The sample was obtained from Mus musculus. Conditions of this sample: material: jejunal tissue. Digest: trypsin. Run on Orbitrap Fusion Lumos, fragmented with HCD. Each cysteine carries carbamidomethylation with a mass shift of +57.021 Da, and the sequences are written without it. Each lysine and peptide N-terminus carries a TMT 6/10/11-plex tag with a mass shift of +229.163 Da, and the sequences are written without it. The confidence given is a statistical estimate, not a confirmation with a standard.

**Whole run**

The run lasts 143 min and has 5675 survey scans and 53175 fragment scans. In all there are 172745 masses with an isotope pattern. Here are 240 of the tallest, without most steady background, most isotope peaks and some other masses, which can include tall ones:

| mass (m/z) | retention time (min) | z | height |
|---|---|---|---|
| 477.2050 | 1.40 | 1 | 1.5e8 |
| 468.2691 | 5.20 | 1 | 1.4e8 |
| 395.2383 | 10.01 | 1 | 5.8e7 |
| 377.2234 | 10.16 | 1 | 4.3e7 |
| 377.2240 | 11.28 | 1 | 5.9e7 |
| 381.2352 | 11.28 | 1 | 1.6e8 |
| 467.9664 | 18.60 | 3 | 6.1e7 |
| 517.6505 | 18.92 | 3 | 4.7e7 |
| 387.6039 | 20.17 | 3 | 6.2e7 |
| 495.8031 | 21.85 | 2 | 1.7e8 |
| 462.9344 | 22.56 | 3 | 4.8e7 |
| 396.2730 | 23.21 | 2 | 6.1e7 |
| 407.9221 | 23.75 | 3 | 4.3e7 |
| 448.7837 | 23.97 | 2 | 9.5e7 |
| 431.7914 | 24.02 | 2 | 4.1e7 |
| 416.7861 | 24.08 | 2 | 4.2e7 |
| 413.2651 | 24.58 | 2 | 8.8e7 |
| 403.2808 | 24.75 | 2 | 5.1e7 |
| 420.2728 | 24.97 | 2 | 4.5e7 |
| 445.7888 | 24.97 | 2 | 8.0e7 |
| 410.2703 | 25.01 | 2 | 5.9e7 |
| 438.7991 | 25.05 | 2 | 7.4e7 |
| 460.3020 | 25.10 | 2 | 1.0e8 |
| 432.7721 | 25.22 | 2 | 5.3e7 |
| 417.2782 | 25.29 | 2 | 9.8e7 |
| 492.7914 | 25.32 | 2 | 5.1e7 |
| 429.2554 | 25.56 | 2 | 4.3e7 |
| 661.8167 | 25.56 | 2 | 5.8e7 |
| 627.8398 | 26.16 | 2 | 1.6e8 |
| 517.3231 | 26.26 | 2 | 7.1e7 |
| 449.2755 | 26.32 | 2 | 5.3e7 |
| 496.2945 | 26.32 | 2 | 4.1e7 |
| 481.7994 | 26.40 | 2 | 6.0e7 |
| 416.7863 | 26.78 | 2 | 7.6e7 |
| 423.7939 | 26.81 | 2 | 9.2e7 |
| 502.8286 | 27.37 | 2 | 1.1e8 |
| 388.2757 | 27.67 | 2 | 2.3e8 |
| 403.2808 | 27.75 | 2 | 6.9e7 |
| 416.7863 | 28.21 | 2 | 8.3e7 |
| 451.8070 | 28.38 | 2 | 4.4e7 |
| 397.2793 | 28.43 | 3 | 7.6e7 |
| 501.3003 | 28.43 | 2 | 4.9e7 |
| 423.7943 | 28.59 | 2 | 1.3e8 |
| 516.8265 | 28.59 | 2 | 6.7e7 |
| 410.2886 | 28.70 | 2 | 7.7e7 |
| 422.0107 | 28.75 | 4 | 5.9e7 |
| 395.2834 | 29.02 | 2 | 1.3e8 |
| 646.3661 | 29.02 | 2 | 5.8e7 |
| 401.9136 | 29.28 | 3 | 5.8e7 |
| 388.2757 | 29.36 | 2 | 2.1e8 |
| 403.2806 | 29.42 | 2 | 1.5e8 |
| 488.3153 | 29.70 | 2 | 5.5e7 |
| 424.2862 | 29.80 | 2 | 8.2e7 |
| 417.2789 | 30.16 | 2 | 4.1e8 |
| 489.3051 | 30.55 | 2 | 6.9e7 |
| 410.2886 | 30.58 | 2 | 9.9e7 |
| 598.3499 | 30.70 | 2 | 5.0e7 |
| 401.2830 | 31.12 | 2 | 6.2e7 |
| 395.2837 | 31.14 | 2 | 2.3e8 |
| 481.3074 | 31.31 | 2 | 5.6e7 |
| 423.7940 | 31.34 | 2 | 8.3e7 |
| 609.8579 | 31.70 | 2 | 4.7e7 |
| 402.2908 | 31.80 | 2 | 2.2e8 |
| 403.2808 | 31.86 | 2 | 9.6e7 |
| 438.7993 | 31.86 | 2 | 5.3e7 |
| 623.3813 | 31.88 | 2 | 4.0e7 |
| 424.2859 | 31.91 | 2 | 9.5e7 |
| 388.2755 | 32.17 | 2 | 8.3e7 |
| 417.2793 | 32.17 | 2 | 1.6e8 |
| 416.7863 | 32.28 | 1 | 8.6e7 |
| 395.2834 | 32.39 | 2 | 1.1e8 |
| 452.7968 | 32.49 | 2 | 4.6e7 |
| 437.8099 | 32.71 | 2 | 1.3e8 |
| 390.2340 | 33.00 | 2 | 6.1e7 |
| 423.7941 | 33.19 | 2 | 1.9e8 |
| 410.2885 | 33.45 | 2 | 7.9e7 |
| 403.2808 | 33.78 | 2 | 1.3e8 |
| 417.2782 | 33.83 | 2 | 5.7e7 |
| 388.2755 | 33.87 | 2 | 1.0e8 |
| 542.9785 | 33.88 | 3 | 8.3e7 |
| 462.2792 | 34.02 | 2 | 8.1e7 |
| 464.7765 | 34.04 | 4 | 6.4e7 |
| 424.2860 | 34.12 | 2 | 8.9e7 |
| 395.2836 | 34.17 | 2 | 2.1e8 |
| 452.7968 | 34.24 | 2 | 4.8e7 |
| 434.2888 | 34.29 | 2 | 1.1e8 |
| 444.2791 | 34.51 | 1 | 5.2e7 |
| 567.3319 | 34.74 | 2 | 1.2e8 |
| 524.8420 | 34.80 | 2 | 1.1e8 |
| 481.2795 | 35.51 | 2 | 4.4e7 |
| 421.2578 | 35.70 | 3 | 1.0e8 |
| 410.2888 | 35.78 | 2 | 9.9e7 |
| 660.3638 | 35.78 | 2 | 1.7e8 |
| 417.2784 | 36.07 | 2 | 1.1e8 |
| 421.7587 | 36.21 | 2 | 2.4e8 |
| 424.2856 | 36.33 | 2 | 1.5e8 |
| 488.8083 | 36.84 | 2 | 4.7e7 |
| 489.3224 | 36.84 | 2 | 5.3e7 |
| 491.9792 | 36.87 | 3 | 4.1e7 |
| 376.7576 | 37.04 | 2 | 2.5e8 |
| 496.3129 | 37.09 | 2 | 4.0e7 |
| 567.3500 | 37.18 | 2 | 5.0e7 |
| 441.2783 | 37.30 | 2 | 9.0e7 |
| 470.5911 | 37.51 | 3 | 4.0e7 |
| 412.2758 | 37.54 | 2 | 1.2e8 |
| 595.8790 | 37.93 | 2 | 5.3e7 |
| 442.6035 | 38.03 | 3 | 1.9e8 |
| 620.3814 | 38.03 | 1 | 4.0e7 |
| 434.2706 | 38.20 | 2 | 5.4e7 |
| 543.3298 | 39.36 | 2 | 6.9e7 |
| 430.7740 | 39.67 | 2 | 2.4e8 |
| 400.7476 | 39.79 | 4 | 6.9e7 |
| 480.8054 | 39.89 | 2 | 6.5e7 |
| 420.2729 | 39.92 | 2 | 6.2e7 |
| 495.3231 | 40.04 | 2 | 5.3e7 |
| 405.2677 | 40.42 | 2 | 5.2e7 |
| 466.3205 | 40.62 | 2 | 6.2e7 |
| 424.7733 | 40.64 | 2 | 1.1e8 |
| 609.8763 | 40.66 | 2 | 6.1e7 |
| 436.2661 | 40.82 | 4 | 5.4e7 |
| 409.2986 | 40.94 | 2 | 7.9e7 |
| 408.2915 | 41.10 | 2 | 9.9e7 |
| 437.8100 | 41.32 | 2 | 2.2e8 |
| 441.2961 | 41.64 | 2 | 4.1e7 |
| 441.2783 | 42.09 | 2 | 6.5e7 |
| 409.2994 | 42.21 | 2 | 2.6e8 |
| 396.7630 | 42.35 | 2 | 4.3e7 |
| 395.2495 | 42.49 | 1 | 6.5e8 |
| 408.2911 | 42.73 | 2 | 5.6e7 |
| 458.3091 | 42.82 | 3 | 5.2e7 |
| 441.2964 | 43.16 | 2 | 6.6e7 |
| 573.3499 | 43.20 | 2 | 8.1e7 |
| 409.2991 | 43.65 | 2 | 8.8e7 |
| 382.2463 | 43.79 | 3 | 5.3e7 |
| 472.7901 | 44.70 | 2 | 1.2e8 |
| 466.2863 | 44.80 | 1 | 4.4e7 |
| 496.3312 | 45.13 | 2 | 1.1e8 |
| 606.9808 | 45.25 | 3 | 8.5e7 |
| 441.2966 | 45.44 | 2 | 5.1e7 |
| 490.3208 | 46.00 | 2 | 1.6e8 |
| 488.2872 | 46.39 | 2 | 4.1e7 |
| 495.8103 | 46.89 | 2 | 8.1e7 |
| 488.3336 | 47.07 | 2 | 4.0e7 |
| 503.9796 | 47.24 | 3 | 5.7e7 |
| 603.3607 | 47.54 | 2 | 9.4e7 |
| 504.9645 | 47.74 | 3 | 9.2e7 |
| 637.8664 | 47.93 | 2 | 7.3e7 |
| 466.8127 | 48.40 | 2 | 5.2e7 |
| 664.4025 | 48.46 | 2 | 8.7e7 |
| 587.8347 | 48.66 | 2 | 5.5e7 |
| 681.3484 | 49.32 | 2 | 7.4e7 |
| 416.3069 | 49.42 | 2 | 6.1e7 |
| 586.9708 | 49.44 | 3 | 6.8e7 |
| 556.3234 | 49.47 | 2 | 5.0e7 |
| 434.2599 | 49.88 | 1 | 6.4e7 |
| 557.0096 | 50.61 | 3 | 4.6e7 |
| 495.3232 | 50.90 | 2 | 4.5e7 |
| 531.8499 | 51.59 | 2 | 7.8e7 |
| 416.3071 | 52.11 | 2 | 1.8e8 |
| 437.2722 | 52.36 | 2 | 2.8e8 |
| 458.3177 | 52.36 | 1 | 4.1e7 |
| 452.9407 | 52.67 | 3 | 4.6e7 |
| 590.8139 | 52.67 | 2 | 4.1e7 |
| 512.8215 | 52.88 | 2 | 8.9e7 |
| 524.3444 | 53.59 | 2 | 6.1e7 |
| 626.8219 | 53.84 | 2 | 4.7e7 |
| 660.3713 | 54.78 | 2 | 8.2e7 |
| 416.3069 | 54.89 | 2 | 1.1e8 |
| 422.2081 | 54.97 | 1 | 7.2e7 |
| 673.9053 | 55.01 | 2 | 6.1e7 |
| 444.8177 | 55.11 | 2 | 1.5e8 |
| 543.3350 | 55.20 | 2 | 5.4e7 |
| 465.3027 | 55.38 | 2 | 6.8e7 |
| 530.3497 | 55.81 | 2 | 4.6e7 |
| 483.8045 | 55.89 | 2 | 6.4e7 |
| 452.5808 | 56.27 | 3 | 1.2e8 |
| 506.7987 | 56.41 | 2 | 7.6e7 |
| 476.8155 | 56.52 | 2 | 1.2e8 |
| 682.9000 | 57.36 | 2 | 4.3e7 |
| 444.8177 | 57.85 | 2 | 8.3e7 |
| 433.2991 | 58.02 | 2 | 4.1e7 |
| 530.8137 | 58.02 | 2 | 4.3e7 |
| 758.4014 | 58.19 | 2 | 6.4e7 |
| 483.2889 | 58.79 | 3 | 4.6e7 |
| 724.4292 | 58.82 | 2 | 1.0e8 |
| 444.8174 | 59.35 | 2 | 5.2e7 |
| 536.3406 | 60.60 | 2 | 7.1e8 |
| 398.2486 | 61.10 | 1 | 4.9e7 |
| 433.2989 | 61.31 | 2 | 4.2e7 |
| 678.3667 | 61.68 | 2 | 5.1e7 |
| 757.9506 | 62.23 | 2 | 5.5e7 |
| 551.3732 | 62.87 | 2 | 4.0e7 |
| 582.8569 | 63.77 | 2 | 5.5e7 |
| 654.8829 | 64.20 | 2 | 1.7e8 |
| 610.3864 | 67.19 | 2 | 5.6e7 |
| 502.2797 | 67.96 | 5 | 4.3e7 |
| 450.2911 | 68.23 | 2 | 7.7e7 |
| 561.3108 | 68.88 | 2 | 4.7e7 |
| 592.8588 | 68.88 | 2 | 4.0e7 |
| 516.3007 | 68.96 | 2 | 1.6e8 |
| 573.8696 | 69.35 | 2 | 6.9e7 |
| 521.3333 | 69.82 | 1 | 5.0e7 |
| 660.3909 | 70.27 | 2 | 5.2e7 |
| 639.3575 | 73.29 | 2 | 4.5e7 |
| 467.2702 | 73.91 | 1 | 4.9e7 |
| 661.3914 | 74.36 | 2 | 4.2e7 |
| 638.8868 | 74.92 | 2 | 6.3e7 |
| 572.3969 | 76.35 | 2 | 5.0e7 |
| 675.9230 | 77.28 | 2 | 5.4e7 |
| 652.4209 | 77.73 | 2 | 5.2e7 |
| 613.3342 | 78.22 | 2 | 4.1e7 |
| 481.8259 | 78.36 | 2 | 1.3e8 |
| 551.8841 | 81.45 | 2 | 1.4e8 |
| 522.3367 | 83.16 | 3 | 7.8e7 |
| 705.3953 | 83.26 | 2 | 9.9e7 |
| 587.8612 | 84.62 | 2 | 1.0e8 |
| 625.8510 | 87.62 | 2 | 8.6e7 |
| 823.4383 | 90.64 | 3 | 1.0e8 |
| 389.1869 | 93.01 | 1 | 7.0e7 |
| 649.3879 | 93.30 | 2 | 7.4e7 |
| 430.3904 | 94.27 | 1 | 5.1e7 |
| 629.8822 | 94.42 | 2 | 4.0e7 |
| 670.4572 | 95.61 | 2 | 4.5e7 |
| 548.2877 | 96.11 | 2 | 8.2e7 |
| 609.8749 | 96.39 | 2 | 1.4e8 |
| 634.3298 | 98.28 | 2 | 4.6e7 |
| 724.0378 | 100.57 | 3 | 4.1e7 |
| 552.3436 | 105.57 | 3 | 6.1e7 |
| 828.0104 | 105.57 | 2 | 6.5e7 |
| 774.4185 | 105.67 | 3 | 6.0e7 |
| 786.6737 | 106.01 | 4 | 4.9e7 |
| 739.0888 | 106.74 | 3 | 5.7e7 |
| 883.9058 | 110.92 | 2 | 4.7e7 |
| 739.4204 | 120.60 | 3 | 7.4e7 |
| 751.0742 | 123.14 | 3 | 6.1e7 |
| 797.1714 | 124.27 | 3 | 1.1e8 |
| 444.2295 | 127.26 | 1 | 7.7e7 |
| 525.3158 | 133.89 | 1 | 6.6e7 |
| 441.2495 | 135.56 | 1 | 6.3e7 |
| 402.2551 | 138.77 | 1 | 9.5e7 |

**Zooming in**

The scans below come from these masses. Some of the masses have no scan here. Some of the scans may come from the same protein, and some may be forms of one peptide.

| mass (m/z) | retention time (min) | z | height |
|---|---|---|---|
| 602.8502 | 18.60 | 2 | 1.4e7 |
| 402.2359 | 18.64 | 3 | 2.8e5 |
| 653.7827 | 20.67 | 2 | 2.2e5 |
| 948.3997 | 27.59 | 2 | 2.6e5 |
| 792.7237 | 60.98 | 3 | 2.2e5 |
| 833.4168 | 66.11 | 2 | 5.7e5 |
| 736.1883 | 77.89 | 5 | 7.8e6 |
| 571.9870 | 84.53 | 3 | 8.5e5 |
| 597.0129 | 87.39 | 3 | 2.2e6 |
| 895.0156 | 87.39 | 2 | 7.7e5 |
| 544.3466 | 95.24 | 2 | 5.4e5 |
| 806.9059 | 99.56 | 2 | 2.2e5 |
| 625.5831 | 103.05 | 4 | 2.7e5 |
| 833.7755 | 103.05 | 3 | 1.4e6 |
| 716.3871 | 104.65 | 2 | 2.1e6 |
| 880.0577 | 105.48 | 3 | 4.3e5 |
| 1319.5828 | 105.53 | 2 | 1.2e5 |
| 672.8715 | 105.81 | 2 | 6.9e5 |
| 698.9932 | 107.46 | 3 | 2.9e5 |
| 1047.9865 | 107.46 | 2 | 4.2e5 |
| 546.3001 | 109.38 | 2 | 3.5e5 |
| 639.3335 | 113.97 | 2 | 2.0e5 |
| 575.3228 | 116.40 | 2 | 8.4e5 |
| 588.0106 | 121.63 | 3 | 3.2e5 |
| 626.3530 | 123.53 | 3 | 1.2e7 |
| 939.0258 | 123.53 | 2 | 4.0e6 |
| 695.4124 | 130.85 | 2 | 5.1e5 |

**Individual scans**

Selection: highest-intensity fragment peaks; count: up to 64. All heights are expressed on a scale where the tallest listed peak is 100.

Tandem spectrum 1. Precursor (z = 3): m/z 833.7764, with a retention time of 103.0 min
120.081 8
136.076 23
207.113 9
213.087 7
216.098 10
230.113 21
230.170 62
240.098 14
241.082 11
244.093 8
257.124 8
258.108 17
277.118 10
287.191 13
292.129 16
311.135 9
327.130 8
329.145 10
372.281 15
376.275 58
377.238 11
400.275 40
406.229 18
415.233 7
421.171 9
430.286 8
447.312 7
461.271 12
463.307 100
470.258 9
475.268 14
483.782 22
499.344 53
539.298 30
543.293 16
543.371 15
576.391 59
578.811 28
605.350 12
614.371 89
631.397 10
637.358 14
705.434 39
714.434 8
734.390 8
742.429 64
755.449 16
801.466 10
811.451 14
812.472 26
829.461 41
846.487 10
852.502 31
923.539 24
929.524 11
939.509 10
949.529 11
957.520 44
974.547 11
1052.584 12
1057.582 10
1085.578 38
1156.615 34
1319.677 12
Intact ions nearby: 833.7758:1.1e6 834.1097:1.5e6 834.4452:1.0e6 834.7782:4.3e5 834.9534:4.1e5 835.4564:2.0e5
Ranking:
1. GIVDQSQQAYQEAFEISK, probability 0.99
Peak annotations: 120.081 [Imm-F], 136.076 [Imm-Y], 216.098 [internal-QS], 230.113 [internal-QE-28], 230.170 [tag ion], 240.098 [internal-QE-18], 244.093 [internal-DQ], 257.124 [internal-QQ], 258.108 [internal-QE], 277.118 [internal-FE], 287.191 [b1], 292.129 [internal-YQ], 311.135 [internal-QEA-18], 329.145 [internal-QEA], 372.281 [a2], 376.275 [y1], 400.275 [b2], 421.171 [internal-YQE], 463.307 [y2], 499.344 [b3], 576.391 [y3], 614.371 [b4], 705.434 [y4], 714.434 [a5], 742.429 [b5], 801.466 [a6], 811.451 [b6-18], 829.461 [b6], 852.502 [y5], 923.539 [y6], 929.524 [a7], 939.509 [b7-18], 957.520 [b7], 1052.584 [y7], 1057.582 [a8], 1085.578 [b8], 1156.615 [b9], 1319.677 [b10]

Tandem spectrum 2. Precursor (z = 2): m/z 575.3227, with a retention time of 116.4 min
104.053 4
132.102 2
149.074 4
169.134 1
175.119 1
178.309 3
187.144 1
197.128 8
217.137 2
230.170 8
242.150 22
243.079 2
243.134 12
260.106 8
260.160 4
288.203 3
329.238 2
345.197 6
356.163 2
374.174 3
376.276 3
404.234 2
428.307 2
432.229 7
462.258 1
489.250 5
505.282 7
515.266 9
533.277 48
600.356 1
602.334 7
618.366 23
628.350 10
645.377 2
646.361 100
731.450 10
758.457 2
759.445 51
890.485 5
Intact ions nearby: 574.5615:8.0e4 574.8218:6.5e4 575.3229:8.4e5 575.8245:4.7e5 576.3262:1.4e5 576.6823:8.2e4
Ranking:
1. DSTLIMQL, probability 0.99
Peak annotations: 104.053 [Imm-M], 132.102 [y1], 230.170 [tag ion], 242.150 [y2-18], 243.134 [y2-17], 260.106 [internal-MQ], 260.160 [y2], 345.197 [b1], 374.174 [y3-17], 404.234 [a2], 432.229 [b2], 505.282 [a3], 515.266 [b3-18], 533.277 [b3], 618.366 [a4], 628.350 [b4-18], 646.361 [b4], 731.450 [a5], 759.445 [b5], 890.485 [b6]

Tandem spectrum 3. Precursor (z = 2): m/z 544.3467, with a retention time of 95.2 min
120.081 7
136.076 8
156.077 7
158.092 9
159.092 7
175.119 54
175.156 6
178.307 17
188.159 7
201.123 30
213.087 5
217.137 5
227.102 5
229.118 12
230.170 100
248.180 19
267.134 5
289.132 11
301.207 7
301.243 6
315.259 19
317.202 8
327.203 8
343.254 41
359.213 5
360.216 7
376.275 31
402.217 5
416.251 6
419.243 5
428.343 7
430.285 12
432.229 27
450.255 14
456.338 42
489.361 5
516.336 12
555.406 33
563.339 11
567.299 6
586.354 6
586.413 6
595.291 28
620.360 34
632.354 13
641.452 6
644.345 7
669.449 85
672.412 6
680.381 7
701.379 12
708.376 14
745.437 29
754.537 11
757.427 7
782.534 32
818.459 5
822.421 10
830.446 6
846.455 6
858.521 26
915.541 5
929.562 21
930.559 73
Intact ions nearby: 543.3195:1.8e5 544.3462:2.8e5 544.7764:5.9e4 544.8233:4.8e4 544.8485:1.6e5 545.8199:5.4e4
Ranking:
1. LIVNLMR, probability 0.98
Peak annotations: 158.092 [y1-17], 175.119 [y1], 230.170 [tag ion], 289.132 [y2-17], 315.259 [a1], 327.203 [internal-IVN], 343.254 [b1], 402.217 [y3-17], 419.243 [y3], 428.343 [a2], 456.338 [b2], 555.406 [b3], 632.354 [y5], 641.452 [a4], 669.449 [b4], 745.437 [y6], 754.537 [a5], 782.534 [b5]

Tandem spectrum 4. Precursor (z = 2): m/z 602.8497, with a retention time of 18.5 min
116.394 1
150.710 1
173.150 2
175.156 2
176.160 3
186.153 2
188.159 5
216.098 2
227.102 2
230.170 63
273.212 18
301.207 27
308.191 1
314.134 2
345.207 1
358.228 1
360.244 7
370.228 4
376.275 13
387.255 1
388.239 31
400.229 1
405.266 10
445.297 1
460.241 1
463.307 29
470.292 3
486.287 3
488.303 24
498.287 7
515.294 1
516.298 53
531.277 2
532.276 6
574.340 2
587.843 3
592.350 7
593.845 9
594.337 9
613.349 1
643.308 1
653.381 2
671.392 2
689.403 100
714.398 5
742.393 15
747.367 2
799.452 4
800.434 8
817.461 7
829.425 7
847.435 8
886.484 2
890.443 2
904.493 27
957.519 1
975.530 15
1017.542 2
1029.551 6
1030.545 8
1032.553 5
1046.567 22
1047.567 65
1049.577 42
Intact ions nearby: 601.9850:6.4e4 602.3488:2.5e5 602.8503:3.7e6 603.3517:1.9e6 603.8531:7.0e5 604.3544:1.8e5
Ranking:
1. ASQPESK, probability 0.99
Peak annotations: 216.098 [internal-SQ], 227.102 [internal-PE], 230.170 [tag ion], 273.212 [a1], 301.207 [b1], 314.134 [internal-PES], 345.207 [y4(2+)], 360.244 [a2], 370.228 [b2-18], 376.275 [y1], 388.239 [b2], 400.229 [y5-18(2+)], 445.297 [y2-18], 463.307 [y2], 488.303 [a3], 498.287 [b3-18], 516.298 [b3], 574.340 [y3-18], 592.350 [y3], 593.845 [precursor-18(2+)], 594.337 [precursor-17(2+)], 613.349 [b4], 671.392 [y4-18], 689.403 [y4], 714.398 [a5], 742.393 [b5], 799.452 [y5-18], 800.434 [y5-17], 817.461 [y5], 829.425 [b6], 886.484 [y6-18], 904.493 [y6]

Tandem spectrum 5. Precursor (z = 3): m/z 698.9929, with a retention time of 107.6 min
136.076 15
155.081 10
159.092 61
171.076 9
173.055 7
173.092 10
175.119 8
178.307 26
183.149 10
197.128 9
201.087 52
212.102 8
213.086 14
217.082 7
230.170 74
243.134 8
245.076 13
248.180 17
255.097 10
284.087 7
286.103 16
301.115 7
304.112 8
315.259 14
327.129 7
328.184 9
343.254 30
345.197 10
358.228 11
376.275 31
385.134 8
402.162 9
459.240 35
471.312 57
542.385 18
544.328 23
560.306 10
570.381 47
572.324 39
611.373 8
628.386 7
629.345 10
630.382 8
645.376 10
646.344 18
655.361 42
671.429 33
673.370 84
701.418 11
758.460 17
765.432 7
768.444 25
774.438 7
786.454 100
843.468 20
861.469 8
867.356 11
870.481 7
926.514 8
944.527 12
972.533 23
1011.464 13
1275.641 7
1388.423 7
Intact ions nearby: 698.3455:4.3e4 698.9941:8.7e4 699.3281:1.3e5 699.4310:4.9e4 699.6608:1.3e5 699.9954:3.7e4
Ranking:
1. DNLTLWTSDTQGDEAEA, probability 0.90
Peak annotations: 159.092 [Imm-W], 201.087 [y2-18], 230.170 [tag ion], 286.103 [internal-TSD-18], 301.115 [internal-QGD], 304.112 [internal-TSD], 345.197 [b1], 402.162 [internal-DTQG], 459.240 [b2], 544.328 [a3], 572.324 [b3], 645.376 [a4], 655.361 [b4-18], 673.370 [b4], 758.460 [a5], 768.444 [b5-18], 786.454 [b5], 972.533 [b6], 1275.641 [b9]

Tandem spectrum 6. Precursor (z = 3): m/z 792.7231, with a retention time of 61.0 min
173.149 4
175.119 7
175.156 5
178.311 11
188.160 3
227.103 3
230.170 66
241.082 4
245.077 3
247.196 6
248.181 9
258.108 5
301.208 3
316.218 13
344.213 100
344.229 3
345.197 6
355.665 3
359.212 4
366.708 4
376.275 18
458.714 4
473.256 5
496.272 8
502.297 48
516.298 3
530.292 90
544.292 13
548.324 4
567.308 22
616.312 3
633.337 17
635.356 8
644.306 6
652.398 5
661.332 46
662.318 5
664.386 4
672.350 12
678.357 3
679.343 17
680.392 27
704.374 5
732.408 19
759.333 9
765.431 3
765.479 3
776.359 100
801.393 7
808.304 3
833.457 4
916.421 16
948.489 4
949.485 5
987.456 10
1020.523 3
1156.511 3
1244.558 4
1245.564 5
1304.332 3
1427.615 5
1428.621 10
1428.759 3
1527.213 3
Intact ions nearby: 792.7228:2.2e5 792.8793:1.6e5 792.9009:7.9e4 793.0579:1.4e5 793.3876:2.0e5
Ranking:
1. DQAQEDAQEIADTPSGDK, probability 0.99
Peak annotations: 230.170 [tag ion], 345.197 [b1], 366.708 [y5(2+)], 376.275 [y1], 473.256 [b2], 516.298 [a3], 544.292 [b3], 548.324 [y3], 635.356 [y4], 672.350 [b4], 732.408 [y5], 801.393 [b5], 833.457 [y6], 916.421 [b6], 948.489 [y7], 949.485 [y7 13C], 987.456 [b7], 1244.558 [b9], 1245.564 [b9 13C]

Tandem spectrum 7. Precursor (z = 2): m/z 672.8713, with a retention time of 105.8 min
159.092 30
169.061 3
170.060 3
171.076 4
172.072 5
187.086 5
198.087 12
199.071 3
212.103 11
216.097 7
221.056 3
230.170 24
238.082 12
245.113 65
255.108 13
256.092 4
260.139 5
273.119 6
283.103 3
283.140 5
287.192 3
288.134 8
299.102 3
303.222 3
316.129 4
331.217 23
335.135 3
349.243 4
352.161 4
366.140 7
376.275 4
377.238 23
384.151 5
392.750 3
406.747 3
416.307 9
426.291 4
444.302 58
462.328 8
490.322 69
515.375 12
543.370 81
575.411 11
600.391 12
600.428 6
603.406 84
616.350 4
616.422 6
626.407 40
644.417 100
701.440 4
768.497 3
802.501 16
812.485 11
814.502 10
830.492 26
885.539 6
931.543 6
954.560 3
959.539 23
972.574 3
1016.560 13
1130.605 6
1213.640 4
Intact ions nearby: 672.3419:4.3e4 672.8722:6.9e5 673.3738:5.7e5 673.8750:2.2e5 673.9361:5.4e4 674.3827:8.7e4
Ranking:
1. FLIPNASQPE, probability 0.99
Peak annotations: 230.170 [tag ion], 245.113 [y2], 255.108 [internal-NAS-18], 273.119 [internal-NAS], 283.140 [internal-PNA], 349.243 [a1], 377.238 [b1], 462.328 [a2], 490.322 [b2], 575.411 [a3], 603.406 [b3], 814.502 [b5], 885.539 [b6], 954.560 [b7-18], 972.574 [b7]

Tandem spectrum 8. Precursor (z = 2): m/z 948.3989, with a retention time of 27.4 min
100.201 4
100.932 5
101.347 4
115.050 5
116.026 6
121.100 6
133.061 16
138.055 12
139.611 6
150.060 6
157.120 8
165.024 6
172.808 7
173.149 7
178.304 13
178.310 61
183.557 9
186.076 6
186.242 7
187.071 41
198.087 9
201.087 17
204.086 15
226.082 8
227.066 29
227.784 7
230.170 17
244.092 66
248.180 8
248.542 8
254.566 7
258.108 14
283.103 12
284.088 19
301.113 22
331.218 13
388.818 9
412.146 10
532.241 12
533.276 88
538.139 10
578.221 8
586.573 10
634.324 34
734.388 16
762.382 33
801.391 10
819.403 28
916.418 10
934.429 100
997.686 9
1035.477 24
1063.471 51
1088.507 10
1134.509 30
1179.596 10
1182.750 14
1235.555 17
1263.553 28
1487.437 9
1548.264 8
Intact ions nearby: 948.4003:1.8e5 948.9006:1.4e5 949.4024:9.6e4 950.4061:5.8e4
Ranking:
1. TSDTQGDEAEAGEGGEN, probability 0.99
Peak annotations: 115.050 [y1-18], 133.061 [y1], 187.071 [internal-GE], 201.087 [internal-EA], 230.170 [tag ion], 244.092 [y2-18], 258.108 [internal-EAG], 301.113 [y3-18], 331.218 [b1], 533.276 [b3], 634.324 [b4], 734.388 [a5], 762.382 [b5], 801.391 [b6-18], 819.403 [b6], 916.418 [b7-18], 934.429 [b7], 1035.477 [a8], 1063.471 [b8], 1134.509 [b9], 1235.555 [a10], 1263.553 [b10]

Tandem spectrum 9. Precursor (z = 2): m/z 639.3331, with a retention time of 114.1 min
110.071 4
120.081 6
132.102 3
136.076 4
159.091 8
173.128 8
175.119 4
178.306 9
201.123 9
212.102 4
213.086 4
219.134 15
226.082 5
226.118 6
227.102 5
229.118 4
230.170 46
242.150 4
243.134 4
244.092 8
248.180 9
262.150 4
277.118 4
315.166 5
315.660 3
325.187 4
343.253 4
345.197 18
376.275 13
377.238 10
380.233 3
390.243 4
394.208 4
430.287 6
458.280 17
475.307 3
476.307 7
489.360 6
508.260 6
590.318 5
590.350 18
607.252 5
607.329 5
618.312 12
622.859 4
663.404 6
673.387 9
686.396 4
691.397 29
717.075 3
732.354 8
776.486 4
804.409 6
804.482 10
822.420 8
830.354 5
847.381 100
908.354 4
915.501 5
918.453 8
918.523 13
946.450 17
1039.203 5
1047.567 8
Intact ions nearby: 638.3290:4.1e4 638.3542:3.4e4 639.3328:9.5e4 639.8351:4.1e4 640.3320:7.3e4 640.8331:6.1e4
Ranking:
1. DICNDVLSL, probability 0.99
Peak annotations: 132.102 [y1], 201.123 [y2-18], 219.134 [y2], 230.170 [tag ion], 345.197 [b1], 430.287 [a2], 458.280 [b2], 590.318 [a3], 618.312 [b3], 732.354 [b4], 830.354 [b5-17], 847.381 [b5], 918.453 [a6], 946.450 [b6]

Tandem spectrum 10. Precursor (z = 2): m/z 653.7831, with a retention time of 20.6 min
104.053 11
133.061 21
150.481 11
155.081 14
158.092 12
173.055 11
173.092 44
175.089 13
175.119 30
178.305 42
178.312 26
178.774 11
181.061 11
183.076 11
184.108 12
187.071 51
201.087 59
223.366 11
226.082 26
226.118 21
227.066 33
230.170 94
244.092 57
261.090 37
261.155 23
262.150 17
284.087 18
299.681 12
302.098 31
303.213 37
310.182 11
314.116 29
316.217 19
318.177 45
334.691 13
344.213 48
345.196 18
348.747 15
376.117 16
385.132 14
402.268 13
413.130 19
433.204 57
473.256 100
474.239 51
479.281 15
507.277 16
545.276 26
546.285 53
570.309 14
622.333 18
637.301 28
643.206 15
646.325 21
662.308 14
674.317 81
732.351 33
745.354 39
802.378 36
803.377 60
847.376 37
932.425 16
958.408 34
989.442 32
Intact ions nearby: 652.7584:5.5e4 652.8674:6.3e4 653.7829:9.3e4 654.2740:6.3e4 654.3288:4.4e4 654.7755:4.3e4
Relative to scan 8, this peptide measures about 589.23 Da lighter. Recurring here: that scan's y1. Moved by the same mass: scan 8's b7 to 345.196 (b1 here), b8 to 474.239 (b2 here), b9 to 545.276 (b3 here), b10 to 674.317 (b4 here).
Ranking:
1. DEAEAGEGGEN, probability 0.99
Peak annotations: 133.061 [y1], 230.170 [tag ion], 244.092 [y2-18], 302.098 [y3-17], 345.196 [b1], 474.239 [b2], 545.276 [b3], 646.325 [a4], 674.317 [b4], 745.354 [b5], 802.378 [b6]

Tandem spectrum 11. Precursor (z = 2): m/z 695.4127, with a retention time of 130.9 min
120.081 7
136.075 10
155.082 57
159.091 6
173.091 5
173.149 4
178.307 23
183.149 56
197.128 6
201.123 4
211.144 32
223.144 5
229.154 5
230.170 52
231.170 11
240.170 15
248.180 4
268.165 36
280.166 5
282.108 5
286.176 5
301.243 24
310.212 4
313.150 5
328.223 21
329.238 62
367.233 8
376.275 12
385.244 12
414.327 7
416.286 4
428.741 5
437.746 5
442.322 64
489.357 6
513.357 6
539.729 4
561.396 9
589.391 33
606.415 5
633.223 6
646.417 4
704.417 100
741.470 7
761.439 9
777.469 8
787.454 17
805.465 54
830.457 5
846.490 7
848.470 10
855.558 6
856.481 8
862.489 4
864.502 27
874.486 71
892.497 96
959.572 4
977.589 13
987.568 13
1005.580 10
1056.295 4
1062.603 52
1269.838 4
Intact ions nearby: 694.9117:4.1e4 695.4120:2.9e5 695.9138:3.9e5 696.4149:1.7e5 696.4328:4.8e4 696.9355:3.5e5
Ranking: unidentified

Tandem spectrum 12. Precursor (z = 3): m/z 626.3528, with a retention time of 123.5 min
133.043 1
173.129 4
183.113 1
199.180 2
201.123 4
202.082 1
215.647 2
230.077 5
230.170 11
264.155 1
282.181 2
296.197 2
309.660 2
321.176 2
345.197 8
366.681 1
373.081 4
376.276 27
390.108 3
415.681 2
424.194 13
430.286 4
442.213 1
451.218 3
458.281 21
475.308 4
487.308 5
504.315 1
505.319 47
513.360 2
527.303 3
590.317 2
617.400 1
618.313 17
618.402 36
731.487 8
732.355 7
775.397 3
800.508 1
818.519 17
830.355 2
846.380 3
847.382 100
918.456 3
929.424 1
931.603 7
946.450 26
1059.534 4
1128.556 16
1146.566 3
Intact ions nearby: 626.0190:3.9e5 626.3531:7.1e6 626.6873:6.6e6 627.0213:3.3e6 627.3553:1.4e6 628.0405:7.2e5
Against scan 9, this peptide measures about 599.38 Da heavier. Shared peaks include that scan's b1, b2, b3, b4, b5 and b6. Moved by the same mass: that scan's y1 to 731.487 (y4 here), y2 to 818.519 (y5 here).
Ranking:
1. DICNDVLSLLEK, probability 0.99
Peak annotations: 133.043 [Imm-C(cam)], 173.129 [internal-LS-28], 183.113 [internal-LS-18], 201.123 [internal-LS], 202.082 [internal-ND-28], 230.077 [internal-ND], 230.170 [tag ion], 345.197 [b1], 376.276 [y1], 390.108 [internal-CND], 430.286 [a2], 458.281 [b2], 487.308 [y2-18], 505.319 [y2], 590.317 [a3], 618.313 [b3], 618.402 [y3], 731.487 [y4], 732.355 [b4], 800.508 [y5-18], 818.519 [y5], 830.355 [b5-17], 847.382 [b5], 918.456 [a6], 929.424 [b6-17], 931.603 [y6], 946.450 [b6], 1059.534 [b7], 1128.556 [b8-18], 1146.566 [b8]

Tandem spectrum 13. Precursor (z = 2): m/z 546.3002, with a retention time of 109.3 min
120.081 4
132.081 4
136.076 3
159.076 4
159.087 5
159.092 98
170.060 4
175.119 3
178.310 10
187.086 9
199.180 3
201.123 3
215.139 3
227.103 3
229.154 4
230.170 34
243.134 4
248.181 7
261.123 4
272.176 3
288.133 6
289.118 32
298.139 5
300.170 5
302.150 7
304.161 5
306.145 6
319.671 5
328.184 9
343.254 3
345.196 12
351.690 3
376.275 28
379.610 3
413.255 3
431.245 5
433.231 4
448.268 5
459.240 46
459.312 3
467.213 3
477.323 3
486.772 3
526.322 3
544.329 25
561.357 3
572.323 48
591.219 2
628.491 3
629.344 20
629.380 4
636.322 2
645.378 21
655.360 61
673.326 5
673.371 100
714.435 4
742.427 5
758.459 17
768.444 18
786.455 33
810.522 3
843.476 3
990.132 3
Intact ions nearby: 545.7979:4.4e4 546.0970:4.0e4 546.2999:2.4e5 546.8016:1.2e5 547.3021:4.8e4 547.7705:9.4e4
Compared with scan 5, this peptide measures about 1003.37 Da lighter. Recurring here: scan 5's b1, b2, b3, b4 and b5.
Ranking:
1. DNLTLWT, probability 0.95
Peak annotations: 159.092 [Imm-W], 215.139 [internal-LT], 230.170 [tag ion], 272.176 [internal-LW-28], 288.133 [y2-18], 300.170 [internal-LW], 306.145 [y2], 345.196 [b1], 431.245 [a2], 459.240 [b2], 544.329 [a3], 572.323 [b3], 645.378 [a4], 655.360 [b4-18], 673.371 [b4], 758.459 [a5], 768.444 [b5-18], 786.455 [b5]

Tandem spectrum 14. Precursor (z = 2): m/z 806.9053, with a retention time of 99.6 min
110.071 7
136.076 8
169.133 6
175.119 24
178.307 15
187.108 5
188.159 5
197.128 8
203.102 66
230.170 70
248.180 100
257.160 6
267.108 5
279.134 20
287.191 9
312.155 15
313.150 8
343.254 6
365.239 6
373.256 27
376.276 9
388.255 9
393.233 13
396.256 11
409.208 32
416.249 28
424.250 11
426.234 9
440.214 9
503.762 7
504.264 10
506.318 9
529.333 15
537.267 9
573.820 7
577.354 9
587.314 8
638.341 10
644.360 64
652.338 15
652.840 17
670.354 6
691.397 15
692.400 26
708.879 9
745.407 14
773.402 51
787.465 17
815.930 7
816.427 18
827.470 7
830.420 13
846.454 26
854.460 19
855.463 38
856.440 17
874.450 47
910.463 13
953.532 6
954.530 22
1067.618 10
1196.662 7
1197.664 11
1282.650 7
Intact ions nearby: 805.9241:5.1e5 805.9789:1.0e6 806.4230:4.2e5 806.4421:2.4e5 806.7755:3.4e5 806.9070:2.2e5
Ranking:
1. WIDETPPVDQPS, probability 0.99
Peak annotations: 203.102 [y2], 230.170 [tag ion], 312.155 [internal-PVD], 313.150 [y3-18], 388.255 [a1], 409.208 [internal-PPVD], 416.249 [b1], 440.214 [internal-PVDQ], 529.333 [b2], 537.267 [internal-PPVDQ], 644.360 [b3], 745.407 [a4], 773.402 [b4], 846.454 [a5], 856.440 [b5-18], 874.450 [b5], 1282.650 [b9]

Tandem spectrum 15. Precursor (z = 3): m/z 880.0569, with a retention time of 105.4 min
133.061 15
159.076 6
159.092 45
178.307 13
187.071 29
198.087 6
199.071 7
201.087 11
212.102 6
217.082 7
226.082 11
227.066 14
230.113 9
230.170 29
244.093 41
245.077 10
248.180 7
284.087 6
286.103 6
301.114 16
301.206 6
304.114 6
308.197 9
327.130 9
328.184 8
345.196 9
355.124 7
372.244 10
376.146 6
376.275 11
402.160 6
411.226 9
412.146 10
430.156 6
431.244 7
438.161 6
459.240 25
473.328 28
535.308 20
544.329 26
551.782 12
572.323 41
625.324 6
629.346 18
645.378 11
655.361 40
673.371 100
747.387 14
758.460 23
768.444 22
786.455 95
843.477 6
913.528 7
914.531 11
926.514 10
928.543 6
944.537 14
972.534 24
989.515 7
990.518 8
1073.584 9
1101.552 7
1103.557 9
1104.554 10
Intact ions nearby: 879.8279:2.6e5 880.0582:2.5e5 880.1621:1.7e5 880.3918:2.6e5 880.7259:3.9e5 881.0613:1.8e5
Against scan 5, this peptide measures about 543.19 Da heavier. The peaks in common include that scan's b1, b2, b3, b4, b5 and b6.
Ranking:
1. DNLTLWTSDTQGDEAEAGEGGEN, probability 0.90
Peak annotations: 133.061 [y1], 159.076 [internal-GE-28], 159.092 [Imm-W], 187.071 [internal-GE], 199.071 [internal-DT-18], 201.087 [internal-EA], 212.102 [internal-TQ-18], 217.082 [internal-DT], 230.113 [internal-TQ], 230.170 [tag ion], 244.093 [y2-18], 245.077 [y2-17], 286.103 [internal-TSD-18], 301.114 [y3-18], 304.114 [internal-TSD], 345.196 [b1], 376.146 [y4], 402.160 [internal-DTQG], 430.156 [internal-QGDE], 431.244 [a2], 459.240 [b2], 544.329 [a3], 572.323 [b3], 645.378 [a4], 655.361 [b4-18], 673.371 [b4], 758.460 [a5], 768.444 [b5-18], 786.455 [b5], 944.537 [a6], 972.534 [b6], 1073.584 [b7]
Further peaks fit a co-eluting peptide: AAYPDLENPPLIVTPSQQPK (3+), giving 372.244 [b2], 376.275 [y1], 473.328 [y2], 535.308 [b3], 747.387 [b5], 913.528 [y6], 989.515 [b7], 1103.557 [b8]

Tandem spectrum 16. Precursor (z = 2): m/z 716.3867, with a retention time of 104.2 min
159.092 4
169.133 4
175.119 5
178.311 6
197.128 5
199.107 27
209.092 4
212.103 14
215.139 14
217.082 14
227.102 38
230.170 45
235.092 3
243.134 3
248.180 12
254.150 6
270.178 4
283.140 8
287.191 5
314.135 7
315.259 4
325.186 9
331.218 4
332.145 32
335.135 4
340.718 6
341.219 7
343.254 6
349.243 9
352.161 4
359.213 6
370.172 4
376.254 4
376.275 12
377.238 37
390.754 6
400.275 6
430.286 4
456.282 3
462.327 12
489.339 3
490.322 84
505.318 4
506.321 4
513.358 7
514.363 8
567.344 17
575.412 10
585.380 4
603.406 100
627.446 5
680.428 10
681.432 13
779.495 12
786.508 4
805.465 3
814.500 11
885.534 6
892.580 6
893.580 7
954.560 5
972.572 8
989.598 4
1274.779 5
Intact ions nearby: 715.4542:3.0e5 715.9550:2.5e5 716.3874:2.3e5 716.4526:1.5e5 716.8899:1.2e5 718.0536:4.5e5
Against scan 7, this peptide measures about 87.03 Da heavier. The peaks in common include scan 7's b1, b2, b3, b5, b6 and b7. Shifted by that mass: scan 7's y2 to 332.145 (y3 here).
Ranking:
1. FLIPNASQPES, probability 0.99
Peak annotations: 199.107 [internal-PE-28], 209.092 [internal-PE-18], 212.103 [internal-PN], 217.082 [y2-18], 227.102 [internal-PE], 230.170 [tag ion], 235.092 [y2], 283.140 [internal-PNA], 314.135 [y3-18], 325.186 [internal-IPN], 332.145 [y3], 349.243 [a1], 370.172 [internal-PNAS], 377.238 [b1], 462.327 [a2], 490.322 [b2], 575.412 [a3], 603.406 [b3], 786.508 [a5], 814.500 [b5], 885.534 [b6], 954.560 [b7-18], 972.572 [b7]

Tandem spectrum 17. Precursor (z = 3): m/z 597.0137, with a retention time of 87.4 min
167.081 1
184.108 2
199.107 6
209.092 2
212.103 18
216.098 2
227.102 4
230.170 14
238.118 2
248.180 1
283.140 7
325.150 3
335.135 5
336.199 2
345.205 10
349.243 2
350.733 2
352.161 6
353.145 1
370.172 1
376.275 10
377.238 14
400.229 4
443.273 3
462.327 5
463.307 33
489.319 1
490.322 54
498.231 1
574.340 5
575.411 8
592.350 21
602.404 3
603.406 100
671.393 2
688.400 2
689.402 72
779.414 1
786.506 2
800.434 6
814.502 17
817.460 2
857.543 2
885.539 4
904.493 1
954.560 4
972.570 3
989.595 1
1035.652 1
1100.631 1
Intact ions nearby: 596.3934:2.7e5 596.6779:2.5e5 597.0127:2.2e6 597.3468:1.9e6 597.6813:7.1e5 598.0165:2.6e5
Against scan 16, this peptide measures about 357.26 Da heavier. Shared peaks include scan 16's b1, b2, b3, b5, b6 and b7. Moved by the same mass: scan 16's y2 to 592.350 (y3 here), y3 to 689.402 (y4 here).
Ranking:
1. FLIPNASQPESK, probability 0.99
Peak annotations: 184.108 [internal-PN-28], 199.107 [internal-PE-28], 209.092 [internal-PE-18], 212.103 [internal-PN], 216.098 [internal-SQ], 227.102 [internal-PE], 230.170 [tag ion], 283.140 [internal-PNA], 336.199 [y4-18(2+)], 345.205 [y4(2+)], 349.243 [a1], 370.172 [internal-PNAS], 376.275 [y1], 377.238 [b1], 400.229 [y5-18(2+)], 462.327 [a2], 463.307 [y2], 490.322 [b2], 498.231 [internal-PNASQ], 574.340 [y3-18], 575.411 [a3], 592.350 [y3], 603.406 [b3], 671.393 [y4-18], 689.402 [y4], 786.506 [a5], 800.434 [y5-17], 814.502 [b5], 817.460 [y5], 857.543 [a6], 885.539 [b6], 904.493 [y6], 954.560 [b7-18], 972.570 [b7], 1100.631 [b8]

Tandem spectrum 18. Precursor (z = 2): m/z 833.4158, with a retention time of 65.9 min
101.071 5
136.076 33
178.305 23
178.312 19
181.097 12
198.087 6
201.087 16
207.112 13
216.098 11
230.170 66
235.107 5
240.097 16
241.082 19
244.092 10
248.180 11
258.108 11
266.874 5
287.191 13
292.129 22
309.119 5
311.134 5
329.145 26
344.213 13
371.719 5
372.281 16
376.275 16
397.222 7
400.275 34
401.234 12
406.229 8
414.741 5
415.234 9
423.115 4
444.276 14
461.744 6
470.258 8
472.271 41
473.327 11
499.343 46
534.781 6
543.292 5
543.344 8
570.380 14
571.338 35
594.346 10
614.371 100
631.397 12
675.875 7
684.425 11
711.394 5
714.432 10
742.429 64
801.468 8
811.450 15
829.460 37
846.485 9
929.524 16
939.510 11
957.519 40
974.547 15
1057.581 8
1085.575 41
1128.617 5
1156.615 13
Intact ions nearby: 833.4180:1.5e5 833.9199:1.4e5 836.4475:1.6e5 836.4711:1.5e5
Against scan 1, the neutral mass is about 833.49 Da lighter. Recurring here: scan 1's b2, b3, b4, b5, b6, b7, b8 and b9.
Ranking:
1. GIVDQSQQAYQEA, probability 0.99
Peak annotations: 101.071 [Imm-Q], 136.076 [Imm-Y], 198.087 [internal-QS-18], 201.087 [y2-18], 207.112 [internal-AY-28], 216.098 [internal-QS], 230.170 [tag ion], 235.107 [internal-AY], 240.097 [internal-QE-18], 244.092 [internal-DQ], 258.108 [internal-QE], 287.191 [b1], 292.129 [internal-YQ], 329.145 [y3-18], 372.281 [a2], 400.275 [b2], 499.343 [b3], 614.371 [b4], 714.432 [a5], 742.429 [b5], 801.468 [a6], 811.450 [b6-18], 829.460 [b6], 929.524 [a7], 939.510 [b7-18], 957.519 [b7], 1057.581 [a8], 1085.575 [b8], 1128.617 [a9], 1156.615 [b9]

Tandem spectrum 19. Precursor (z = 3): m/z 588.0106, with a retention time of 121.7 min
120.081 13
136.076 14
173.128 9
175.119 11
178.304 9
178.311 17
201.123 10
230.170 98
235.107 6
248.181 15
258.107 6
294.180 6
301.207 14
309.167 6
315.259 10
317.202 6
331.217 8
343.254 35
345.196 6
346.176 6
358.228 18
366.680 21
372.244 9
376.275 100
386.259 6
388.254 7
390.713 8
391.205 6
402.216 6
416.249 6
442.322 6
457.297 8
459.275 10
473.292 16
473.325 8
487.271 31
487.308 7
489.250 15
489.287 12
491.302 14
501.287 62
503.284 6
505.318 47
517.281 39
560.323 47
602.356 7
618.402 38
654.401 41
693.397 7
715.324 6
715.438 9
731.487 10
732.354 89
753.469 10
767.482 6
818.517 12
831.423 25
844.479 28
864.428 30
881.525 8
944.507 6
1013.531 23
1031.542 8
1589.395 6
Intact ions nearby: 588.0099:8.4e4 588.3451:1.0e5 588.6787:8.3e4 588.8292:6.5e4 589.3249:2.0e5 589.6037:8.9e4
Relative to scan 12, the neutral mass is about 115.03 Da lighter. Shared peaks include scan 12's y1, y2, y3, y4 and y5. Shifted by that mass: scan 12's b2 to 343.254 (b1 here), b3 to 503.284 (b2 here), b5 to 732.354 (b4 here), b6 to 831.423 (b5 here), b7 to 944.507 (b6 here).
Ranking:
1. ICNDVLSLLEK, probability 0.99
Peak annotations: 230.170 [tag ion], 315.259 [a1], 343.254 [b1], 376.275 [y1], 457.297 [y6-18(2+)], 487.308 [y2-18], 503.284 [b2], 505.318 [y2], 618.402 [y3], 715.324 [b4-17], 731.487 [y4], 732.354 [b4], 818.517 [y5], 831.423 [b5], 944.507 [b6], 1013.531 [b7-18], 1031.542 [b7]

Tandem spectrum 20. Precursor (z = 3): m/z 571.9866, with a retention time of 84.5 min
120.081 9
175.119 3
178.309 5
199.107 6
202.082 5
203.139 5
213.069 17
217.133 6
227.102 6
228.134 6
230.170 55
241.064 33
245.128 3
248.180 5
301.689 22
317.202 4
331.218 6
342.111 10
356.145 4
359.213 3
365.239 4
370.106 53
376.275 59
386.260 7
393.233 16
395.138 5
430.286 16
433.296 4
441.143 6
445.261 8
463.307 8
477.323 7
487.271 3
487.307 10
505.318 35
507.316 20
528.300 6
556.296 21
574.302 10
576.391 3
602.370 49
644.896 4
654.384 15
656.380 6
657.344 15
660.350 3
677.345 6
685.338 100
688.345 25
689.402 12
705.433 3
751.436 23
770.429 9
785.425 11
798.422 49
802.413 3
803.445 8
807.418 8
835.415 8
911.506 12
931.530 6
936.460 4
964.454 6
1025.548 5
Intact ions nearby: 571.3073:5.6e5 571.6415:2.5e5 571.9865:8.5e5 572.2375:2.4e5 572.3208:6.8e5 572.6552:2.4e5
Ranking:
1. YYEILNSPEK, probability 0.99
Peak annotations: 199.107 [internal-PE-28], 202.082 [internal-NS], 227.102 [internal-PE], 228.134 [internal-LN], 230.170 [tag ion], 301.689 [y3(2+)], 365.239 [a1], 376.275 [y1], 393.233 [b1], 487.307 [y2-18], 505.318 [y2], 528.300 [a2], 556.296 [b2], 602.370 [y3], 657.344 [a3], 685.338 [b3], 689.402 [y4], 770.429 [a4], 798.422 [b4], 803.445 [y5], 911.506 [b5], 1025.548 [b6]

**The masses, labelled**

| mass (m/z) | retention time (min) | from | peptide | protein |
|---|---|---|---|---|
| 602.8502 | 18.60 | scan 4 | ASQPESK | Ywhaz (or a close relative) |
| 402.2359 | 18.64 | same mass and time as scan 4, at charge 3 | ASQPESK | Ywhaz (or a close relative) |
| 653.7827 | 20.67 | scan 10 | DEAEAGEGGEN | Ywhaz |
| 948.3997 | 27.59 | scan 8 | TSDTQGDEAEAGEGGEN | Ywhaz |
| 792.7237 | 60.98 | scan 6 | DQAQEDAQEIADTPSGDK | a variant or close relative of Anxa6 |
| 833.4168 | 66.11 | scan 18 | GIVDQSQQAYQEA | Ywhaz |
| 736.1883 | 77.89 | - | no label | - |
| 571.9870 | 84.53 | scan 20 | YYEILNSPEK | Ywhaz (or a close relative) |
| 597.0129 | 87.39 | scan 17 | FLIPNASQPESK | Ywhaz |
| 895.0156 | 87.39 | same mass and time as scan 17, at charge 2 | FLIPNASQPESK | Ywhaz |
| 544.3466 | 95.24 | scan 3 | LIVNLMR | Anxa6 |
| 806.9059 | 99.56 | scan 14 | WIDETPPVDQPS | Ptpa |
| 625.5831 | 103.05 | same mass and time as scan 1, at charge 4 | GIVDQSQQAYQEAFEISK | Ywhaz |
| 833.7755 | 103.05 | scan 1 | GIVDQSQQAYQEAFEISK | Ywhaz |
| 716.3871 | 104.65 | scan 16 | FLIPNASQPES | Ywhaz |
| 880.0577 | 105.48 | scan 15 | DNLTLWTSDTQGDEAEAGEGGEN | Ywhaz |
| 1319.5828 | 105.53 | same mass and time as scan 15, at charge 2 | DNLTLWTSDTQGDEAEAGEGGEN | Ywhaz |
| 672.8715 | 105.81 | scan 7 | FLIPNASQPE | Ywhaz |
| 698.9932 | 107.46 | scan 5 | DNLTLWTSDTQGDEAEA | Ywhaz |
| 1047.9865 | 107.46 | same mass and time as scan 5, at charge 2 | DNLTLWTSDTQGDEAEA | Ywhaz |
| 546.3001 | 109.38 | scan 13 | DNLTLWT | Ywhaz (or a close relative) |
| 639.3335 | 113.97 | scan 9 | DICNDVLSL | Ywhaz |
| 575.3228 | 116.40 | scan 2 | DSTLIMQL | Ywhaz (or a close relative) |
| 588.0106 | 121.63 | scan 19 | ICNDVLSLLEK | Ywhaz |
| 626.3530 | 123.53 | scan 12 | DICNDVLSLLEK | Ywhaz |
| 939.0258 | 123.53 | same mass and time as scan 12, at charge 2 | DICNDVLSLLEK | Ywhaz |
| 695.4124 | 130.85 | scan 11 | no label | - |

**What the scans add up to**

- Scans 1, 2, 4, 5, 7, 8, 9, 10, 12, 13, 15, 16, 17, 18, 19 and 20: 16 peptides of 14-3-3 protein zeta/delta (Ywhaz, P63101). These scans cover residues 92-115, 140-157, 178-187, 213-220 and 223-245 of its 245 residues. 4 of the peptides could also come from a close relative.
- Scans 3 and 6: 2 peptides of Annexin A6 (Anxa6, P14824) or of its close relatives.